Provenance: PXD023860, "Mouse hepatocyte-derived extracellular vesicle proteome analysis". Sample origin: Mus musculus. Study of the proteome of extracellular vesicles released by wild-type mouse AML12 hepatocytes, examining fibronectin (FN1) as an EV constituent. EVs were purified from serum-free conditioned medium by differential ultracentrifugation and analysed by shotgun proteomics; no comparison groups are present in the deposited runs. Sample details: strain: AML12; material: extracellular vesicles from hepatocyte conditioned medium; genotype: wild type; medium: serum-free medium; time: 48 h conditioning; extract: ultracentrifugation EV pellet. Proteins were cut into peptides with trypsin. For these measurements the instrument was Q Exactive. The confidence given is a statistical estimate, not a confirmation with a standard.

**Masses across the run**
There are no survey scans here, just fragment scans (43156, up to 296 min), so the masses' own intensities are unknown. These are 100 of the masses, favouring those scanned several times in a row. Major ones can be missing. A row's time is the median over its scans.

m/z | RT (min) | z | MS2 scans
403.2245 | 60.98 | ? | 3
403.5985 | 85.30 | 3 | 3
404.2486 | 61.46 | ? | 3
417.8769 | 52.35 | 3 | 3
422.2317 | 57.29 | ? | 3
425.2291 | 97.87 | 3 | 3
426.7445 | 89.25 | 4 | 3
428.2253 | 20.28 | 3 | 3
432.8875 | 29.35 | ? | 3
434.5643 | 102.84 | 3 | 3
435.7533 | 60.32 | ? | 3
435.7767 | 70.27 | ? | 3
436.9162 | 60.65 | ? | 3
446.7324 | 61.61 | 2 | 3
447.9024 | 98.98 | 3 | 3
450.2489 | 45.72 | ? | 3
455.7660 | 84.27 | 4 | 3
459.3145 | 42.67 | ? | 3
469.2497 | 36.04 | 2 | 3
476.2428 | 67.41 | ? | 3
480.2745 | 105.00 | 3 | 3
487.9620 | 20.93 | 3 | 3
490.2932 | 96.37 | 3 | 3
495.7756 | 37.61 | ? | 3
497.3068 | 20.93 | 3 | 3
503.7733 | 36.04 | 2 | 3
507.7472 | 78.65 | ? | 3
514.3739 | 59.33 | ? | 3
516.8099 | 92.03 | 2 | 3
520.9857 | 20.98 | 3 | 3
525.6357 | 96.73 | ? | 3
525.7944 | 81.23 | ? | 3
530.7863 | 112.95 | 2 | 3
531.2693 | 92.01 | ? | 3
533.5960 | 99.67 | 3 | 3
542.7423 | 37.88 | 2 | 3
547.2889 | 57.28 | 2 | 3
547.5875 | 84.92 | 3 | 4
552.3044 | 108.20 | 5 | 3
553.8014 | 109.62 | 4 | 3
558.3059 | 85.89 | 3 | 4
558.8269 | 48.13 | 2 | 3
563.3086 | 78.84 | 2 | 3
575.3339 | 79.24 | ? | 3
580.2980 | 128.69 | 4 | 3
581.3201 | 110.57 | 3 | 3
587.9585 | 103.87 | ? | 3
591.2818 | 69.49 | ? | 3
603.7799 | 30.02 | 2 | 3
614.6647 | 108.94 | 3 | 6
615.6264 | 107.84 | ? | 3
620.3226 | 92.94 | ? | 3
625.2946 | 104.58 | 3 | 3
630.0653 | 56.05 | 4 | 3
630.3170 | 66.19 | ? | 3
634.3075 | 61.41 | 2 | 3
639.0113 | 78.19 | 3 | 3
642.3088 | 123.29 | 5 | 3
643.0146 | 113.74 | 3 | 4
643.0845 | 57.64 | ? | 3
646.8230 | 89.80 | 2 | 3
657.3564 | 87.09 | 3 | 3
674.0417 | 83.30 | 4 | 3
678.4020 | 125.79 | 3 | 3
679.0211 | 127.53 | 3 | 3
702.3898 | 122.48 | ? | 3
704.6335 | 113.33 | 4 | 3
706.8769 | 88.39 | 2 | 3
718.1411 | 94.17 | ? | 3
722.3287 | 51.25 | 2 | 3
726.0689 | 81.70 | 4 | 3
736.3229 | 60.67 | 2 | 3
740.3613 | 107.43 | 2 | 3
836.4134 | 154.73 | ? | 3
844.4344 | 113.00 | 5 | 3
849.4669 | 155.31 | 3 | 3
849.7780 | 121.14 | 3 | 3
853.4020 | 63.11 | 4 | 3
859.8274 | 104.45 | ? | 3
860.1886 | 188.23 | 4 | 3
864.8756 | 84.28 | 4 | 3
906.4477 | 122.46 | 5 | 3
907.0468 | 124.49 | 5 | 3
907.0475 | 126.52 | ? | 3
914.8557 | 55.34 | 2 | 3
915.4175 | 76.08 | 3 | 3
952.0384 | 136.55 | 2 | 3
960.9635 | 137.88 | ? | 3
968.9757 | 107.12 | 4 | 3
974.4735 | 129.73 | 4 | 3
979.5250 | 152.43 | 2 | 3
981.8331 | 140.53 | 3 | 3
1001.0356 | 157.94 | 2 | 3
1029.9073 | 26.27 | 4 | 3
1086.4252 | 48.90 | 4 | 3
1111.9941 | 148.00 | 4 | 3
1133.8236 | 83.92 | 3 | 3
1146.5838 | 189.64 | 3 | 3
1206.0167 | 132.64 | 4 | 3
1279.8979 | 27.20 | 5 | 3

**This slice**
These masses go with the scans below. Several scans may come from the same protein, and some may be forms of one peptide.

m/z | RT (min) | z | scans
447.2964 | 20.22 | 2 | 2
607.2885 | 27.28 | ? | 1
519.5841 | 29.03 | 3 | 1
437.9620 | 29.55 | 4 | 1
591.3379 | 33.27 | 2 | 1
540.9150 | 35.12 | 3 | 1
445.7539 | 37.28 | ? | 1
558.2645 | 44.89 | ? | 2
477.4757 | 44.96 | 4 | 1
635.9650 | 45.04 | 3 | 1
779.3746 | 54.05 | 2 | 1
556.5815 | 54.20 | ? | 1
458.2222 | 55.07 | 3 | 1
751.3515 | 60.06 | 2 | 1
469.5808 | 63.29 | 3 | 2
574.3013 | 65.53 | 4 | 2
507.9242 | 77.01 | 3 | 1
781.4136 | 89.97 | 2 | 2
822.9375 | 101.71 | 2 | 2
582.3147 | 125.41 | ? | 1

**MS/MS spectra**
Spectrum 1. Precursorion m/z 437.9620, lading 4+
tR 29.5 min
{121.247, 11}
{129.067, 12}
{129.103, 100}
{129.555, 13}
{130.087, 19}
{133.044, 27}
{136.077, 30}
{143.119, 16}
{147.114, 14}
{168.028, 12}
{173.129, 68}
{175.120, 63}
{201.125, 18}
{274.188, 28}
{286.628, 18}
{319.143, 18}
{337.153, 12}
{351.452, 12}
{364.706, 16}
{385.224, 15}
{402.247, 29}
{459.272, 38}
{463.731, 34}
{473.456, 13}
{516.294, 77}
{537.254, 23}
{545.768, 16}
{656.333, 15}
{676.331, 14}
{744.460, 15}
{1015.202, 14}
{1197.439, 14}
Peaks accounted for:
* 175.120 = y1+ +R
* 274.188 = y2+ +V
* 402.247 = y3+ +Q
* 459.272 = y4+ +G
* 516.294 = y5+ +G
* 676.331 = y6+ +C(cam)
* 537.254 = b10++
* 385.224 = y3-NH3+
* 463.731 = b9-H2O++
* 133.044 = immonium C(cam)
Interpretation: KGFQASHSTEC(cam)GGQVR
Posterior probability: 0.90

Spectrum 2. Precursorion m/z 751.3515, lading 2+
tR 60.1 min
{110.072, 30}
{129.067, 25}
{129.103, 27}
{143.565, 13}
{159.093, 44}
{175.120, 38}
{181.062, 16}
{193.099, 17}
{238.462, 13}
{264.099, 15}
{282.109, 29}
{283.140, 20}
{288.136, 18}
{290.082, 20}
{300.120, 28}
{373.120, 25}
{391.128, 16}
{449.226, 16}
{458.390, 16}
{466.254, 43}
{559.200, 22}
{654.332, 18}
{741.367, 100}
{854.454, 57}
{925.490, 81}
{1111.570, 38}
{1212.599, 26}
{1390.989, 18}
Peaks accounted for:
* 175.120 = y1+ +R
* 466.254 = y4+ +PGH
* 654.332 = y6+ +ST
* 741.367 = y7+ +S
* 854.454 = y8+ +I
* 925.490 = y9+ +A
* 1111.570 = y10+ +W
* 290.082 = b2+ +EC(cam)
* 391.128 = b3+ +T
* 449.226 = y4-NH3+
* 373.120 = b3-H2O+
* 559.200 = b4-H2O+
* 288.136 = int(TW)
* 110.072 = immonium H
* 159.093 = immonium W
Interpretation: EC(cam)TWAISSTPGHR
Posterior probability: 0.99

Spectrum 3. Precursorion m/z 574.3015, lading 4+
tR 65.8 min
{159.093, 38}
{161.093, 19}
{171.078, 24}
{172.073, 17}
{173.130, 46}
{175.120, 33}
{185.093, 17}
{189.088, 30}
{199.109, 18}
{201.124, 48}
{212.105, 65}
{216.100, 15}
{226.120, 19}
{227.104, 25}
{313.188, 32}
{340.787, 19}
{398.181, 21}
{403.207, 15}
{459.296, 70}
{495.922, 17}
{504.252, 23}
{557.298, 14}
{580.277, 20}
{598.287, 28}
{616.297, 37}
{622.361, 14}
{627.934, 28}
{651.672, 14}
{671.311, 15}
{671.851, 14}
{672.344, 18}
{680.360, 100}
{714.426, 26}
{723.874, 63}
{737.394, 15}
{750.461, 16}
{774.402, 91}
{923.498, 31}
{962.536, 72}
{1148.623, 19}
Peaks accounted for:
* 459.296 = y4+
* 622.361 = y5+ +Y
* 750.461 = y6+ +K
* 962.536 = y8+ +PD
* 1148.623 = y9+ +W
* 680.360 = y11++ +PN
* 723.874 = y12++ +S
* 774.402 = y13++ +T
* 201.124 = b2+ +VT
* 671.851 = y11-NH3++
* 616.297 = b7-H2O+
* 173.130 = a2+
* 161.093 = int(TS-CO)
* 171.078 = int(TS-H2O)
* 185.093 = int(SP)
* 189.088 = int(TS)
* 212.105 = int(PN)
* 313.188 = int(PSK)
* 504.252 = int(PDKY)
* 159.093 = immonium W
Interpretation: VTSTSGTITSPNWPDKYPSKK
Posterior probability: 0.90

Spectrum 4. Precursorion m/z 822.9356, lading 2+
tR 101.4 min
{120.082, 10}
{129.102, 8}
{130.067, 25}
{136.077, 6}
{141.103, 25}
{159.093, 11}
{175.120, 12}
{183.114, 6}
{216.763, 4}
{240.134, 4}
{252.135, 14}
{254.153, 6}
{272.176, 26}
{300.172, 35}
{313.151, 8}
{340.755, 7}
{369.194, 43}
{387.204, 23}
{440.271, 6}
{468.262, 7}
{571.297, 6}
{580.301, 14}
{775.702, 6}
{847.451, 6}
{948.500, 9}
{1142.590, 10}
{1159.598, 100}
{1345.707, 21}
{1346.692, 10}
Peaks accounted for:
* 175.120 = y1+ +R
* 847.451 = y7+
* 948.500 = y8+ +T
* 1159.598 = y10+ +PN
* 580.301 = y10++
* 1345.707 = y12+ +SV
* 300.172 = b2+ +IW
* 387.204 = b3+ +S
* 571.297 = y10-H2O++
* 369.194 = b3-H2O+
* 468.262 = b4-H2O+
* 272.176 = a2+
* 313.151 = int(PNT)
* 159.093 = immonium W
Interpretation: IWSVPNTSC(cam)VQVVR
Posterior probability: 0.90

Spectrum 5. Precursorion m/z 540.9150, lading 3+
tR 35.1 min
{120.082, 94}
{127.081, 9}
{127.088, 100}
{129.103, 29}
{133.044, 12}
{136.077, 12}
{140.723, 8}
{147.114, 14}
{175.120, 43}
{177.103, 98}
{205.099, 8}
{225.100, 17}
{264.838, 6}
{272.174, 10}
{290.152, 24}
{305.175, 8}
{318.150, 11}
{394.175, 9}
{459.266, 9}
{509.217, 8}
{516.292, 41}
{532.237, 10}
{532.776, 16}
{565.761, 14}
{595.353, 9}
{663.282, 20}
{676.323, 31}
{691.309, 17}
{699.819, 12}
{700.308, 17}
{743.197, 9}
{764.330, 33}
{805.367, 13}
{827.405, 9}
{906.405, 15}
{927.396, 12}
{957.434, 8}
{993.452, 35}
Against scan 1, this peptide measures about 128.10 Da lighter. The peaks in common include that scan's y1+, y4+, y5+ and y6+.
Peaks accounted for:
* 175.120 = y1+ +R
* 459.266 = y4+ +GQV
* 516.292 = y5+ +G
* 676.323 = y6+ +C(cam)
* 805.367 = y7+ +E
* 906.405 = y8+ +T
* 993.452 = y9+ +S
* 565.761 = y10++ +H
* 205.099 = b2+ +GF
* 394.175 = y7-H2O++
* 699.819 = y13-H2O++
* 700.308 = y13-NH3++
* 927.396 = b9-H2O+
* 177.103 = a2+
* 225.100 = int(SH)
* 120.082 = immonium F
* 133.044 = immonium C(cam)
Interpretation: GFQASHSTEC(cam)GGQVR
Posterior probability: 0.99

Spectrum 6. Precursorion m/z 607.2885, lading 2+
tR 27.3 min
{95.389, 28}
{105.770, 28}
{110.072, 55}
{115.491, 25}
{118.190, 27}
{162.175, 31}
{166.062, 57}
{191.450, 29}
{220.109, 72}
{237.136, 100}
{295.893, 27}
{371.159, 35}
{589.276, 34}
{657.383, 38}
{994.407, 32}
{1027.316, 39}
Peaks accounted for:
* 237.136 = b2+ +HV
* 110.072 = immonium H
Interpretation: HVSDDM(ox)KTHK
Posterior probability: 0.60

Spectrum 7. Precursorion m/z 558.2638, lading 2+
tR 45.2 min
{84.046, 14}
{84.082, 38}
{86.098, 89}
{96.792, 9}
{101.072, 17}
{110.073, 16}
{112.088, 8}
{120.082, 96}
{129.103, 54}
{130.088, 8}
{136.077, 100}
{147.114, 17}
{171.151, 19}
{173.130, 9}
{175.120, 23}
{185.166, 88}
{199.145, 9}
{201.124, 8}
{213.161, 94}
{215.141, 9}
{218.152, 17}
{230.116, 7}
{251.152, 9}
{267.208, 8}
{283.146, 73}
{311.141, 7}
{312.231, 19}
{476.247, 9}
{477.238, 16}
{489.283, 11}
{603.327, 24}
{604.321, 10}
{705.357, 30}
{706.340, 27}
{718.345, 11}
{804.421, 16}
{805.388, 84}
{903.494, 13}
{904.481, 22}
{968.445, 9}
Peaks accounted for:
* 175.120 = y1+ +R
* 489.283 = y4+ +SVQ
* 603.327 = y5+ +N
* 718.345 = y6+ +D
* 805.388 = y7+ +S
* 968.445 = y8+ +Y
* 311.141 = b2+ +FY
* 283.146 = a2+
* 84.046 = immonium Q-NH3
* 101.072 = immonium Q
* 112.088 = immonium R-NH3
* 120.082 = immonium F
* 136.077 = immonium Y
Interpretation: FYSDNSVQR
Posterior probability: 0.99
Probable co-eluting peptide: VLVVTQGSNAK (2+), giving y1+ 147.114, b2+ 213.161, y2+ 218.152, b3+ 312.231, y5+ 476.247, y7+ 705.357, y8+ 804.421, y9+ 903.494

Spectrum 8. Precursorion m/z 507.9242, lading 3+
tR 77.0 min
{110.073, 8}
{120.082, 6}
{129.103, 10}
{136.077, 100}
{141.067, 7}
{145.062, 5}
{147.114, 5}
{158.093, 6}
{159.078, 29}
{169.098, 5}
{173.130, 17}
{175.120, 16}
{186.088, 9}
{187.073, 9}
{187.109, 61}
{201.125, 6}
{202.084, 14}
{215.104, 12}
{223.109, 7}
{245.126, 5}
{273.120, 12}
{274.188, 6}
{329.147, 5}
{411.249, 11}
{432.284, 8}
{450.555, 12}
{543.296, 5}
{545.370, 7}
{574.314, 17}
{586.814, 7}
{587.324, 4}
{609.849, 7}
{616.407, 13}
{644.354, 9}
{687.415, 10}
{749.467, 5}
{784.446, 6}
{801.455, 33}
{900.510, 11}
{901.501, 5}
Peaks accounted for:
* 175.120 = y1+ +R
* 274.188 = y2+ +V
* 411.249 = y3+ +H
* 574.314 = y4+ +Y
* 900.510 = y7+ +VNL
* 543.296 = y10++ +GGA
* 586.814 = y11++ +S
* 187.073 = b2+ +DA
* 158.093 = y1-NH3+
* 159.078 = a2+
* 145.062 = int(SG)
* 186.088 = int(GGA)
* 202.084 = int(SGG)
* 273.120 = int(SGGA)
* 110.073 = immonium H
* 136.077 = immonium Y
Interpretation: DAYSGGAVNLYHVR
Posterior probability: 0.99

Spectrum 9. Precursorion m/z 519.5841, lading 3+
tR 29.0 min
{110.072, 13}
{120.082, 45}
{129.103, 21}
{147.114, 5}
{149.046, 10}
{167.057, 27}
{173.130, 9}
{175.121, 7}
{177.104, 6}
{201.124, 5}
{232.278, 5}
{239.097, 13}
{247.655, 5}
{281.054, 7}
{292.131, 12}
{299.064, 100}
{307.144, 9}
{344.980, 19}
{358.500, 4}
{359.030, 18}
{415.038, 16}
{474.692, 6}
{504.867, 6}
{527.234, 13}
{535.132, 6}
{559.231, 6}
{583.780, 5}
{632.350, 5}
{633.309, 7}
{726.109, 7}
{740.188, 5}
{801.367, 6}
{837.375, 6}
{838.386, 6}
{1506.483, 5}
Peaks accounted for:
* 147.114 = y1+ +K
* 307.144 = y2+ +C(cam)
* 559.231 = y4+ +HD
* 801.367 = y6+ +NK
* 527.234 = y8++ +HD
* 583.780 = y9++ +L
* 633.309 = y10++ +V
* 292.131 = b3+ +SGF
* 129.103 = y1-H2O+
* 110.072 = immonium H
* 120.082 = immonium F
Interpretation: SGFVLHDNKHDC(cam)K
Posterior probability: 0.99

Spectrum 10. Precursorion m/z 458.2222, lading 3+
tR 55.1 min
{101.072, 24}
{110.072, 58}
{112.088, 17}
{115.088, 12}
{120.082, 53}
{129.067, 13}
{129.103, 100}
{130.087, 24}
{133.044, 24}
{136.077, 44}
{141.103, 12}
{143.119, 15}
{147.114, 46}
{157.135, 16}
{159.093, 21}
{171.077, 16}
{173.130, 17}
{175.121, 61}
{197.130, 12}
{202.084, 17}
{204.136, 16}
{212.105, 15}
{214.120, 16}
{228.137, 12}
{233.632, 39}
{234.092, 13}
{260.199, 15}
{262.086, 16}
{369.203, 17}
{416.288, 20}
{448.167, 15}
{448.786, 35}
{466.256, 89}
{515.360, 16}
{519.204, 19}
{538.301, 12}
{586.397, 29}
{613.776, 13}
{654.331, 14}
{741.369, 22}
Relative to scan 2, this peptide measures about 129.04 Da lighter. Shared peaks include that scan's y1+, y4+, y6+ and y7+. Moved by the same mass: scan 2's b3+ to 262.086 (b2+ here).
Peaks accounted for:
* 175.121 = y1+ +R
* 369.203 = y3+ +GH
* 466.256 = y4+ +P
* 233.632 = y4++
* 654.331 = y6+ +ST
* 741.369 = y7+ +S
* 262.086 = b2+ +C(cam)T
* 448.167 = b3+ +W
* 519.204 = b4+ +A
* 133.044 = a1+
* 234.092 = a2+
* 110.072 = immonium H
* 112.088 = immonium R-NH3
* 159.093 = immonium W
Interpretation: C(cam)TWAISSTPGHR
Posterior probability: 0.99

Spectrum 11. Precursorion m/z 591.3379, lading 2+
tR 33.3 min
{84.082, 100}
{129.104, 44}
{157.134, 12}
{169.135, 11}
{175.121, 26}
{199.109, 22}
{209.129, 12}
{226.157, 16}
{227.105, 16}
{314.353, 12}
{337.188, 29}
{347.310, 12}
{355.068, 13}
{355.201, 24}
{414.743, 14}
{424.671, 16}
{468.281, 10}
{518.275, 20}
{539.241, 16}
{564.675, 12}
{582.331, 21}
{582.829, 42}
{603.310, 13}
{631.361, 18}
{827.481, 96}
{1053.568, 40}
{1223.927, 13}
Peaks accounted for:
* 175.121 = y1+ +R
* 518.275 = y5+
* 631.361 = y6+ +L
* 827.481 = y8+ +PV
* 226.157 = b2+ +KP
* 355.201 = b3+ +E
* 209.129 = b2-NH3+
* 337.188 = b3-H2O+
* 582.331 = precursor-H2O++
* 582.829 = precursor-NH3++
* 199.109 = int(PE-CO)
* 227.105 = int(PE)
* 84.082 = immonium K-NH3
Interpretation: KPEPVLATGNR
Posterior probability: 0.99

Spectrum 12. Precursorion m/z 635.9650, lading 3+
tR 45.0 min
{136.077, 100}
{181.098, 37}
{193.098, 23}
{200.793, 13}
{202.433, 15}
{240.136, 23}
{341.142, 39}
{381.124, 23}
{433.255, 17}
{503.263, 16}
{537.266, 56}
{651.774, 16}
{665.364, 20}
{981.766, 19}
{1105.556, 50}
Peaks accounted for:
* 537.266 = y5+
* 665.364 = y6+ +K
* 1105.556 = y10+
* 381.124 = b3+ +YC(cam)G
* 136.077 = immonium Y
Interpretation: YC(cam)GYEKPDDIKSTSSR
Posterior probability: 0.90

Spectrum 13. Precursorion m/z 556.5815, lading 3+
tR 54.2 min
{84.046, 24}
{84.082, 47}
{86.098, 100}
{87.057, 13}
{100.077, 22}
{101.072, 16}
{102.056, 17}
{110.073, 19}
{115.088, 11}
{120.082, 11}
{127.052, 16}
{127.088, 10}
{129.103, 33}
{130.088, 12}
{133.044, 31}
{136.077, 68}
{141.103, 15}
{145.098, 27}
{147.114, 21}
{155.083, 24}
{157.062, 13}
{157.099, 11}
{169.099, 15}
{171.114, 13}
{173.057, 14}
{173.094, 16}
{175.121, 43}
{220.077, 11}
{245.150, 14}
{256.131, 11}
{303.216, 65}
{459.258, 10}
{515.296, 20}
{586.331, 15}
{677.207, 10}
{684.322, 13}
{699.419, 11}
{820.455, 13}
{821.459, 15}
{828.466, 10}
Peaks accounted for:
* 175.121 = y1+ +R
* 303.216 = y2+ +K
* 515.296 = y4+ +PD
* 586.331 = y5+ +A
* 699.419 = y6+ +L
* 828.466 = y7+ +E
* 677.207 = b6+
* 133.044 = a1+
* 220.077 = a2+
* 127.088 = int(PG-CO)
* 141.103 = int(AP-CO)
* 155.083 = int(PG)
* 169.099 = int(AP)
* 84.046 = immonium E-H2O
* 84.082 = immonium K-NH3
* 86.098 = immonium L/I
* 102.056 = immonium E
* 136.077 = immonium Y
Interpretation: C(cam)SC(cam)DPGYELAPDKR
Posterior probability: 0.99

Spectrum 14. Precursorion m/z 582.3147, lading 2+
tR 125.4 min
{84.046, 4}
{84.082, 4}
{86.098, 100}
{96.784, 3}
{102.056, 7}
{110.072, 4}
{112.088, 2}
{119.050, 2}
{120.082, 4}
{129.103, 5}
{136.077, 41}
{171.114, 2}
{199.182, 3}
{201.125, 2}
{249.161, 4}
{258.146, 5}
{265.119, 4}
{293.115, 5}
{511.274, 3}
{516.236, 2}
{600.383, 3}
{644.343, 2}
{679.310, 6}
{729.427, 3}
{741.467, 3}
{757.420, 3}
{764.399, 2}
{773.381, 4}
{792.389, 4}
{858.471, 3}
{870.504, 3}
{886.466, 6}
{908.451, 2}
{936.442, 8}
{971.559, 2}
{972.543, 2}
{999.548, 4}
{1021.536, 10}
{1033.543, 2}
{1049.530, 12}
Peaks accounted for:
* 201.125 = b2+ +TV
* 516.236 = b4+ +WE
* 886.466 = b7+ +LEK
* 129.103 = y1-H2O+
* 858.471 = a7+
* 84.046 = immonium E-H2O
* 84.082 = immonium K-NH3
* 86.098 = immonium L/I
* 102.056 = immonium E
Interpretation: TVWELEKMK
Posterior probability: 0.90

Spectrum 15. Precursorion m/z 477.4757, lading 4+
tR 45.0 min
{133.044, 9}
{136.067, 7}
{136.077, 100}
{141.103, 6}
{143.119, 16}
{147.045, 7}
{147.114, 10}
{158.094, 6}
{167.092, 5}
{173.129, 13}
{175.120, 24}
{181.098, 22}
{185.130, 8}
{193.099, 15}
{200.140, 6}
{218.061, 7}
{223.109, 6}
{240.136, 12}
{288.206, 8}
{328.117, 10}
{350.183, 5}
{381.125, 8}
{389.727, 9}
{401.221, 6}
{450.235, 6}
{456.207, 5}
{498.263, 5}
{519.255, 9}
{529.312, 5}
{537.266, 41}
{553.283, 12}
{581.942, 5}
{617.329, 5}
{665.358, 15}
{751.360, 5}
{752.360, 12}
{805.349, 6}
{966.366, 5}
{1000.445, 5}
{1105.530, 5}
Peaks accounted for:
* 175.120 = y1+ +R
* 450.235 = y4+ +TSS
* 537.266 = y5+ +S
* 665.358 = y6+ +K
* 389.727 = y7++ +I
* 553.283 = y10++ +PDD
* 617.329 = y11++ +K
* 381.125 = b3+ +YC(cam)G
* 158.094 = y1-NH3+
* 519.255 = y5-H2O+
* 218.061 = int(C(cam)G)
* 328.117 = int(PDD)
* 133.044 = immonium C(cam)
* 136.077 = immonium Y
Interpretation: YC(cam)GYEKPDDIKSTSSR with an M+1 precursor
Posterior probability: 0.99

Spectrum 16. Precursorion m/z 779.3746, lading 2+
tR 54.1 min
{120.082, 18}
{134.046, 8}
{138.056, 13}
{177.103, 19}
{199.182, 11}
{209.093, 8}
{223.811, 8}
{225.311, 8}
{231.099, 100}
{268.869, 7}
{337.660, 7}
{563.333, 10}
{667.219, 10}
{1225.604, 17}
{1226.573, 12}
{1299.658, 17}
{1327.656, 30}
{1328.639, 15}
Peaks accounted for:
* 1327.656 = y12+
* 231.099 = b2+ +TE
Interpretation: TEHAENMAPITTSR
Posterior probability: 0.60

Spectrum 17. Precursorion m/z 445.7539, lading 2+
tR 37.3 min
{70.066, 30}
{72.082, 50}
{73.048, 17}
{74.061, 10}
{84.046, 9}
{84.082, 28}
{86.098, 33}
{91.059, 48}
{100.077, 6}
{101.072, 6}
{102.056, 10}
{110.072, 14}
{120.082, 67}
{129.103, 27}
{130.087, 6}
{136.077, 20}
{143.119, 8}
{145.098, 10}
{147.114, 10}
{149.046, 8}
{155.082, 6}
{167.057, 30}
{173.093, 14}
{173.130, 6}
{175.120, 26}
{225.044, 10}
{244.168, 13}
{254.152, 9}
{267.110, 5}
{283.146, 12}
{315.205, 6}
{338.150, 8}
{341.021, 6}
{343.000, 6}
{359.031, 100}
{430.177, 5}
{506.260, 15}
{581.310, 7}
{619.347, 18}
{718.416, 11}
Peaks accounted for:
* 175.120 = y1+ +R
* 506.260 = y4+ +TTE
* 619.347 = y5+ +L
* 718.416 = y6+ +V
* 173.093 = b2+ +AT
* 155.082 = b2-H2O+
* 254.152 = b3-H2O+
* 145.098 = a2+
* 244.168 = a3+
* 72.082 = immonium V
* 74.061 = immonium T
* 84.046 = immonium E-H2O
* 86.098 = immonium L/I
* 102.056 = immonium E
Interpretation: ATVLTTER
Posterior probability: 0.80

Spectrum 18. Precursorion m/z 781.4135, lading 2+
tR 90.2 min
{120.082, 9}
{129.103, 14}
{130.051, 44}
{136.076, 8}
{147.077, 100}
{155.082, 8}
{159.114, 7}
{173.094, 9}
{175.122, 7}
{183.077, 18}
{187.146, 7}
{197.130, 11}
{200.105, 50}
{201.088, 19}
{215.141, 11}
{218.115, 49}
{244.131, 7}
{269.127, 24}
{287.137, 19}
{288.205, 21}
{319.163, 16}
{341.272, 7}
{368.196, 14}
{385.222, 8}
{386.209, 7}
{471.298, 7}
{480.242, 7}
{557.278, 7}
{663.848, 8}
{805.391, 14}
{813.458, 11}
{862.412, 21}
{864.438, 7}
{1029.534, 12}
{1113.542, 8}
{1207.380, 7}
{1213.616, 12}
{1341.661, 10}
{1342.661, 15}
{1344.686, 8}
Peaks accounted for:
* 147.077 = y1+ +Q
* 218.115 = y2+ +A
* 319.163 = y3+ +T
* 200.105 = b2+ +AQ
* 287.137 = b3+ +S
* 386.209 = b4+ +V
* 813.458 = b8+
* 1029.534 = b10+ +SE
* 130.051 = y1-NH3+
* 201.088 = y2-NH3+
* 183.077 = b2-NH3+
* 269.127 = b3-H2O+
* 368.196 = b4-H2O+
* 1113.542 = b11-NH3+
* 557.278 = b11-NH3++
* 663.848 = b13-H2O++
* 155.082 = int(TA-H2O)
* 173.094 = int(TA)
* 187.146 = int(TL-CO)
* 197.130 = int(TL-H2O)
* 215.141 = int(TL)
* 244.131 = int(DK)
Interpretation: AQSVIDKASETLTAQ
Posterior probability: 0.99

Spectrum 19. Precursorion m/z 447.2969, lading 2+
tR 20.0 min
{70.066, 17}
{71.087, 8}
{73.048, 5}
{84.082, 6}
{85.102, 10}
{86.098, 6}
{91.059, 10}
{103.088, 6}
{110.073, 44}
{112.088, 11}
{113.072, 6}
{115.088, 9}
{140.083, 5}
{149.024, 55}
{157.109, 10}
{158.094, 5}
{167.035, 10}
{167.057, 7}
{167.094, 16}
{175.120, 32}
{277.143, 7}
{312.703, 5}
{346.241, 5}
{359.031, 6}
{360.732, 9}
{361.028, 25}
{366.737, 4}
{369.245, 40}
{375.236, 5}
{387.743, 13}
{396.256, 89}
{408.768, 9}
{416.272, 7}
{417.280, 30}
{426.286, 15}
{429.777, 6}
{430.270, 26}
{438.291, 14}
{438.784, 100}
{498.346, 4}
Peaks accounted for:
* 175.120 = y1+ +R
* 369.245 = y6++
* 157.109 = y1-H2O+
* 158.094 = y1-NH3+
* 360.732 = y6-NH3++
* 438.291 = precursor-H2O++
* 438.784 = precursor-NH3++
* 70.066 = immonium P
* 86.098 = immonium L/I
* 112.088 = immonium R-NH3
Interpretation: RPRPVLR
Posterior probability: 0.25

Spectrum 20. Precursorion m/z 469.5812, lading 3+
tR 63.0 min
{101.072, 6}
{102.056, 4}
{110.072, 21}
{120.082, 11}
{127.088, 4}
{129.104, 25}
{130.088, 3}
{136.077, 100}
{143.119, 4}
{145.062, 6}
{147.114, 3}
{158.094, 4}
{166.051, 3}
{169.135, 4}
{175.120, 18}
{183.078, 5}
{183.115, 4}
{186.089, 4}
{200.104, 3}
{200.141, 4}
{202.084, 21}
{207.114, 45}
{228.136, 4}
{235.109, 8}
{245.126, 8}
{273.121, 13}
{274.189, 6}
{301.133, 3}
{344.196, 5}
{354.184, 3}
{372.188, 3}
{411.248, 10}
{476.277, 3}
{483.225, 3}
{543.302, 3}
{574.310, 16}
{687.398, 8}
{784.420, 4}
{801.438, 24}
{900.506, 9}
Compared with scan 8, this peptide measures about 115.03 Da lighter. Shared peaks include scan 8's y1+, y2+, y3+, y4+, y7+ and y10++.
Peaks accounted for:
* 175.120 = y1+ +R
* 274.189 = y2+ +V
* 411.248 = y3+ +H
* 574.310 = y4+ +Y
* 687.398 = y5+ +L
* 801.438 = y6+ +N
* 900.506 = y7+ +V
* 543.302 = y10++ +GGA
* 235.109 = b2+ +AY
* 158.094 = y1-NH3+
* 784.420 = y6-NH3+
* 207.114 = a2+
* 145.062 = int(SG)
* 186.089 = int(GGA)
* 200.141 = int(NL-CO)
* 202.084 = int(SGG)
* 228.136 = int(NL)
* 273.121 = int(SGGA)
* 301.133 = int(YH)
* 110.072 = immonium H
* 136.077 = immonium Y
Interpretation: AYSGGAVNLYHVR
Posterior probability: 0.99

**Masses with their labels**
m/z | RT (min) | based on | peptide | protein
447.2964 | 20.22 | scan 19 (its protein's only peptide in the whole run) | RPRPVLR (only a guess) | Rasal3 (or a close relative), if the peptide is right (rests on one peptide)
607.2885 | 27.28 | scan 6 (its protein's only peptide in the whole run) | HVSDDM(ox)KTHK (uncertain) | Cap1, if the peptide is right (rests on one peptide)
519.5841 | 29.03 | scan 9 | SGFVLHDNKHDC(cam)K | Bmp1
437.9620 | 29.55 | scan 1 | KGFQASHSTEC(cam)GGQVR | Bmp1
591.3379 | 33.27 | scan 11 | KPEPVLATGNR | Bmp1
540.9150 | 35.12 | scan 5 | GFQASHSTEC(cam)GGQVR | Bmp1
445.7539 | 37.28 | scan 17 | ATVLTTER (uncertain) | Prpf19, if the peptide is right
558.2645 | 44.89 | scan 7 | FYSDNSVQR | Bmp1
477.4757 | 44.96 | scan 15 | YC(cam)GYEKPDDIKSTSSR with an M+1 precursor | Bmp1
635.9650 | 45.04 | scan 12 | YC(cam)GYEKPDDIKSTSSR | Bmp1
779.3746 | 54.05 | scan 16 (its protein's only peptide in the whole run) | TEHAENMAPITTSR (uncertain) | Syt4, if the peptide is right (rests on one peptide)
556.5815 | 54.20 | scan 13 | C(cam)SC(cam)DPGYELAPDKR | Bmp1
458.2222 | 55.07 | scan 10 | C(cam)TWAISSTPGHR | Bmp1
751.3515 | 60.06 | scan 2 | EC(cam)TWAISSTPGHR | Bmp1
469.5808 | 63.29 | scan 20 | AYSGGAVNLYHVR | Psmb5
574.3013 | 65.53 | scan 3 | VTSTSGTITSPNWPDKYPSKK | Bmp1
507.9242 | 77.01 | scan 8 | DAYSGGAVNLYHVR | Psmb5
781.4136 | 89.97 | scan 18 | AQSVIDKASETLTAQ | a variant or close relative of Apoa1
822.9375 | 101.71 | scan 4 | IWSVPNTSC(cam)VQVVR | Prpf19
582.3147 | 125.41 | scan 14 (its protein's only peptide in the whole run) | TVWELEKMK | Nxf7 (rests on one peptide)

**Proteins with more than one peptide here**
- Scans 1, 2, 3, 5, 7, 9, 10, 11, 12, 13 and 15: 10 peptides of Bone morphogenetic protein 1 (Bmp1, P98063). These scans cover residues 514-529, 577-590, 736-748, 756-789, 831-841 and 846-870 of its 991 residues.
- Scans 8 and 20: 2 peptides of Proteasome subunit beta type-5 (Psmb5, O55234). These scans cover residues 226-239 of its 264 residues.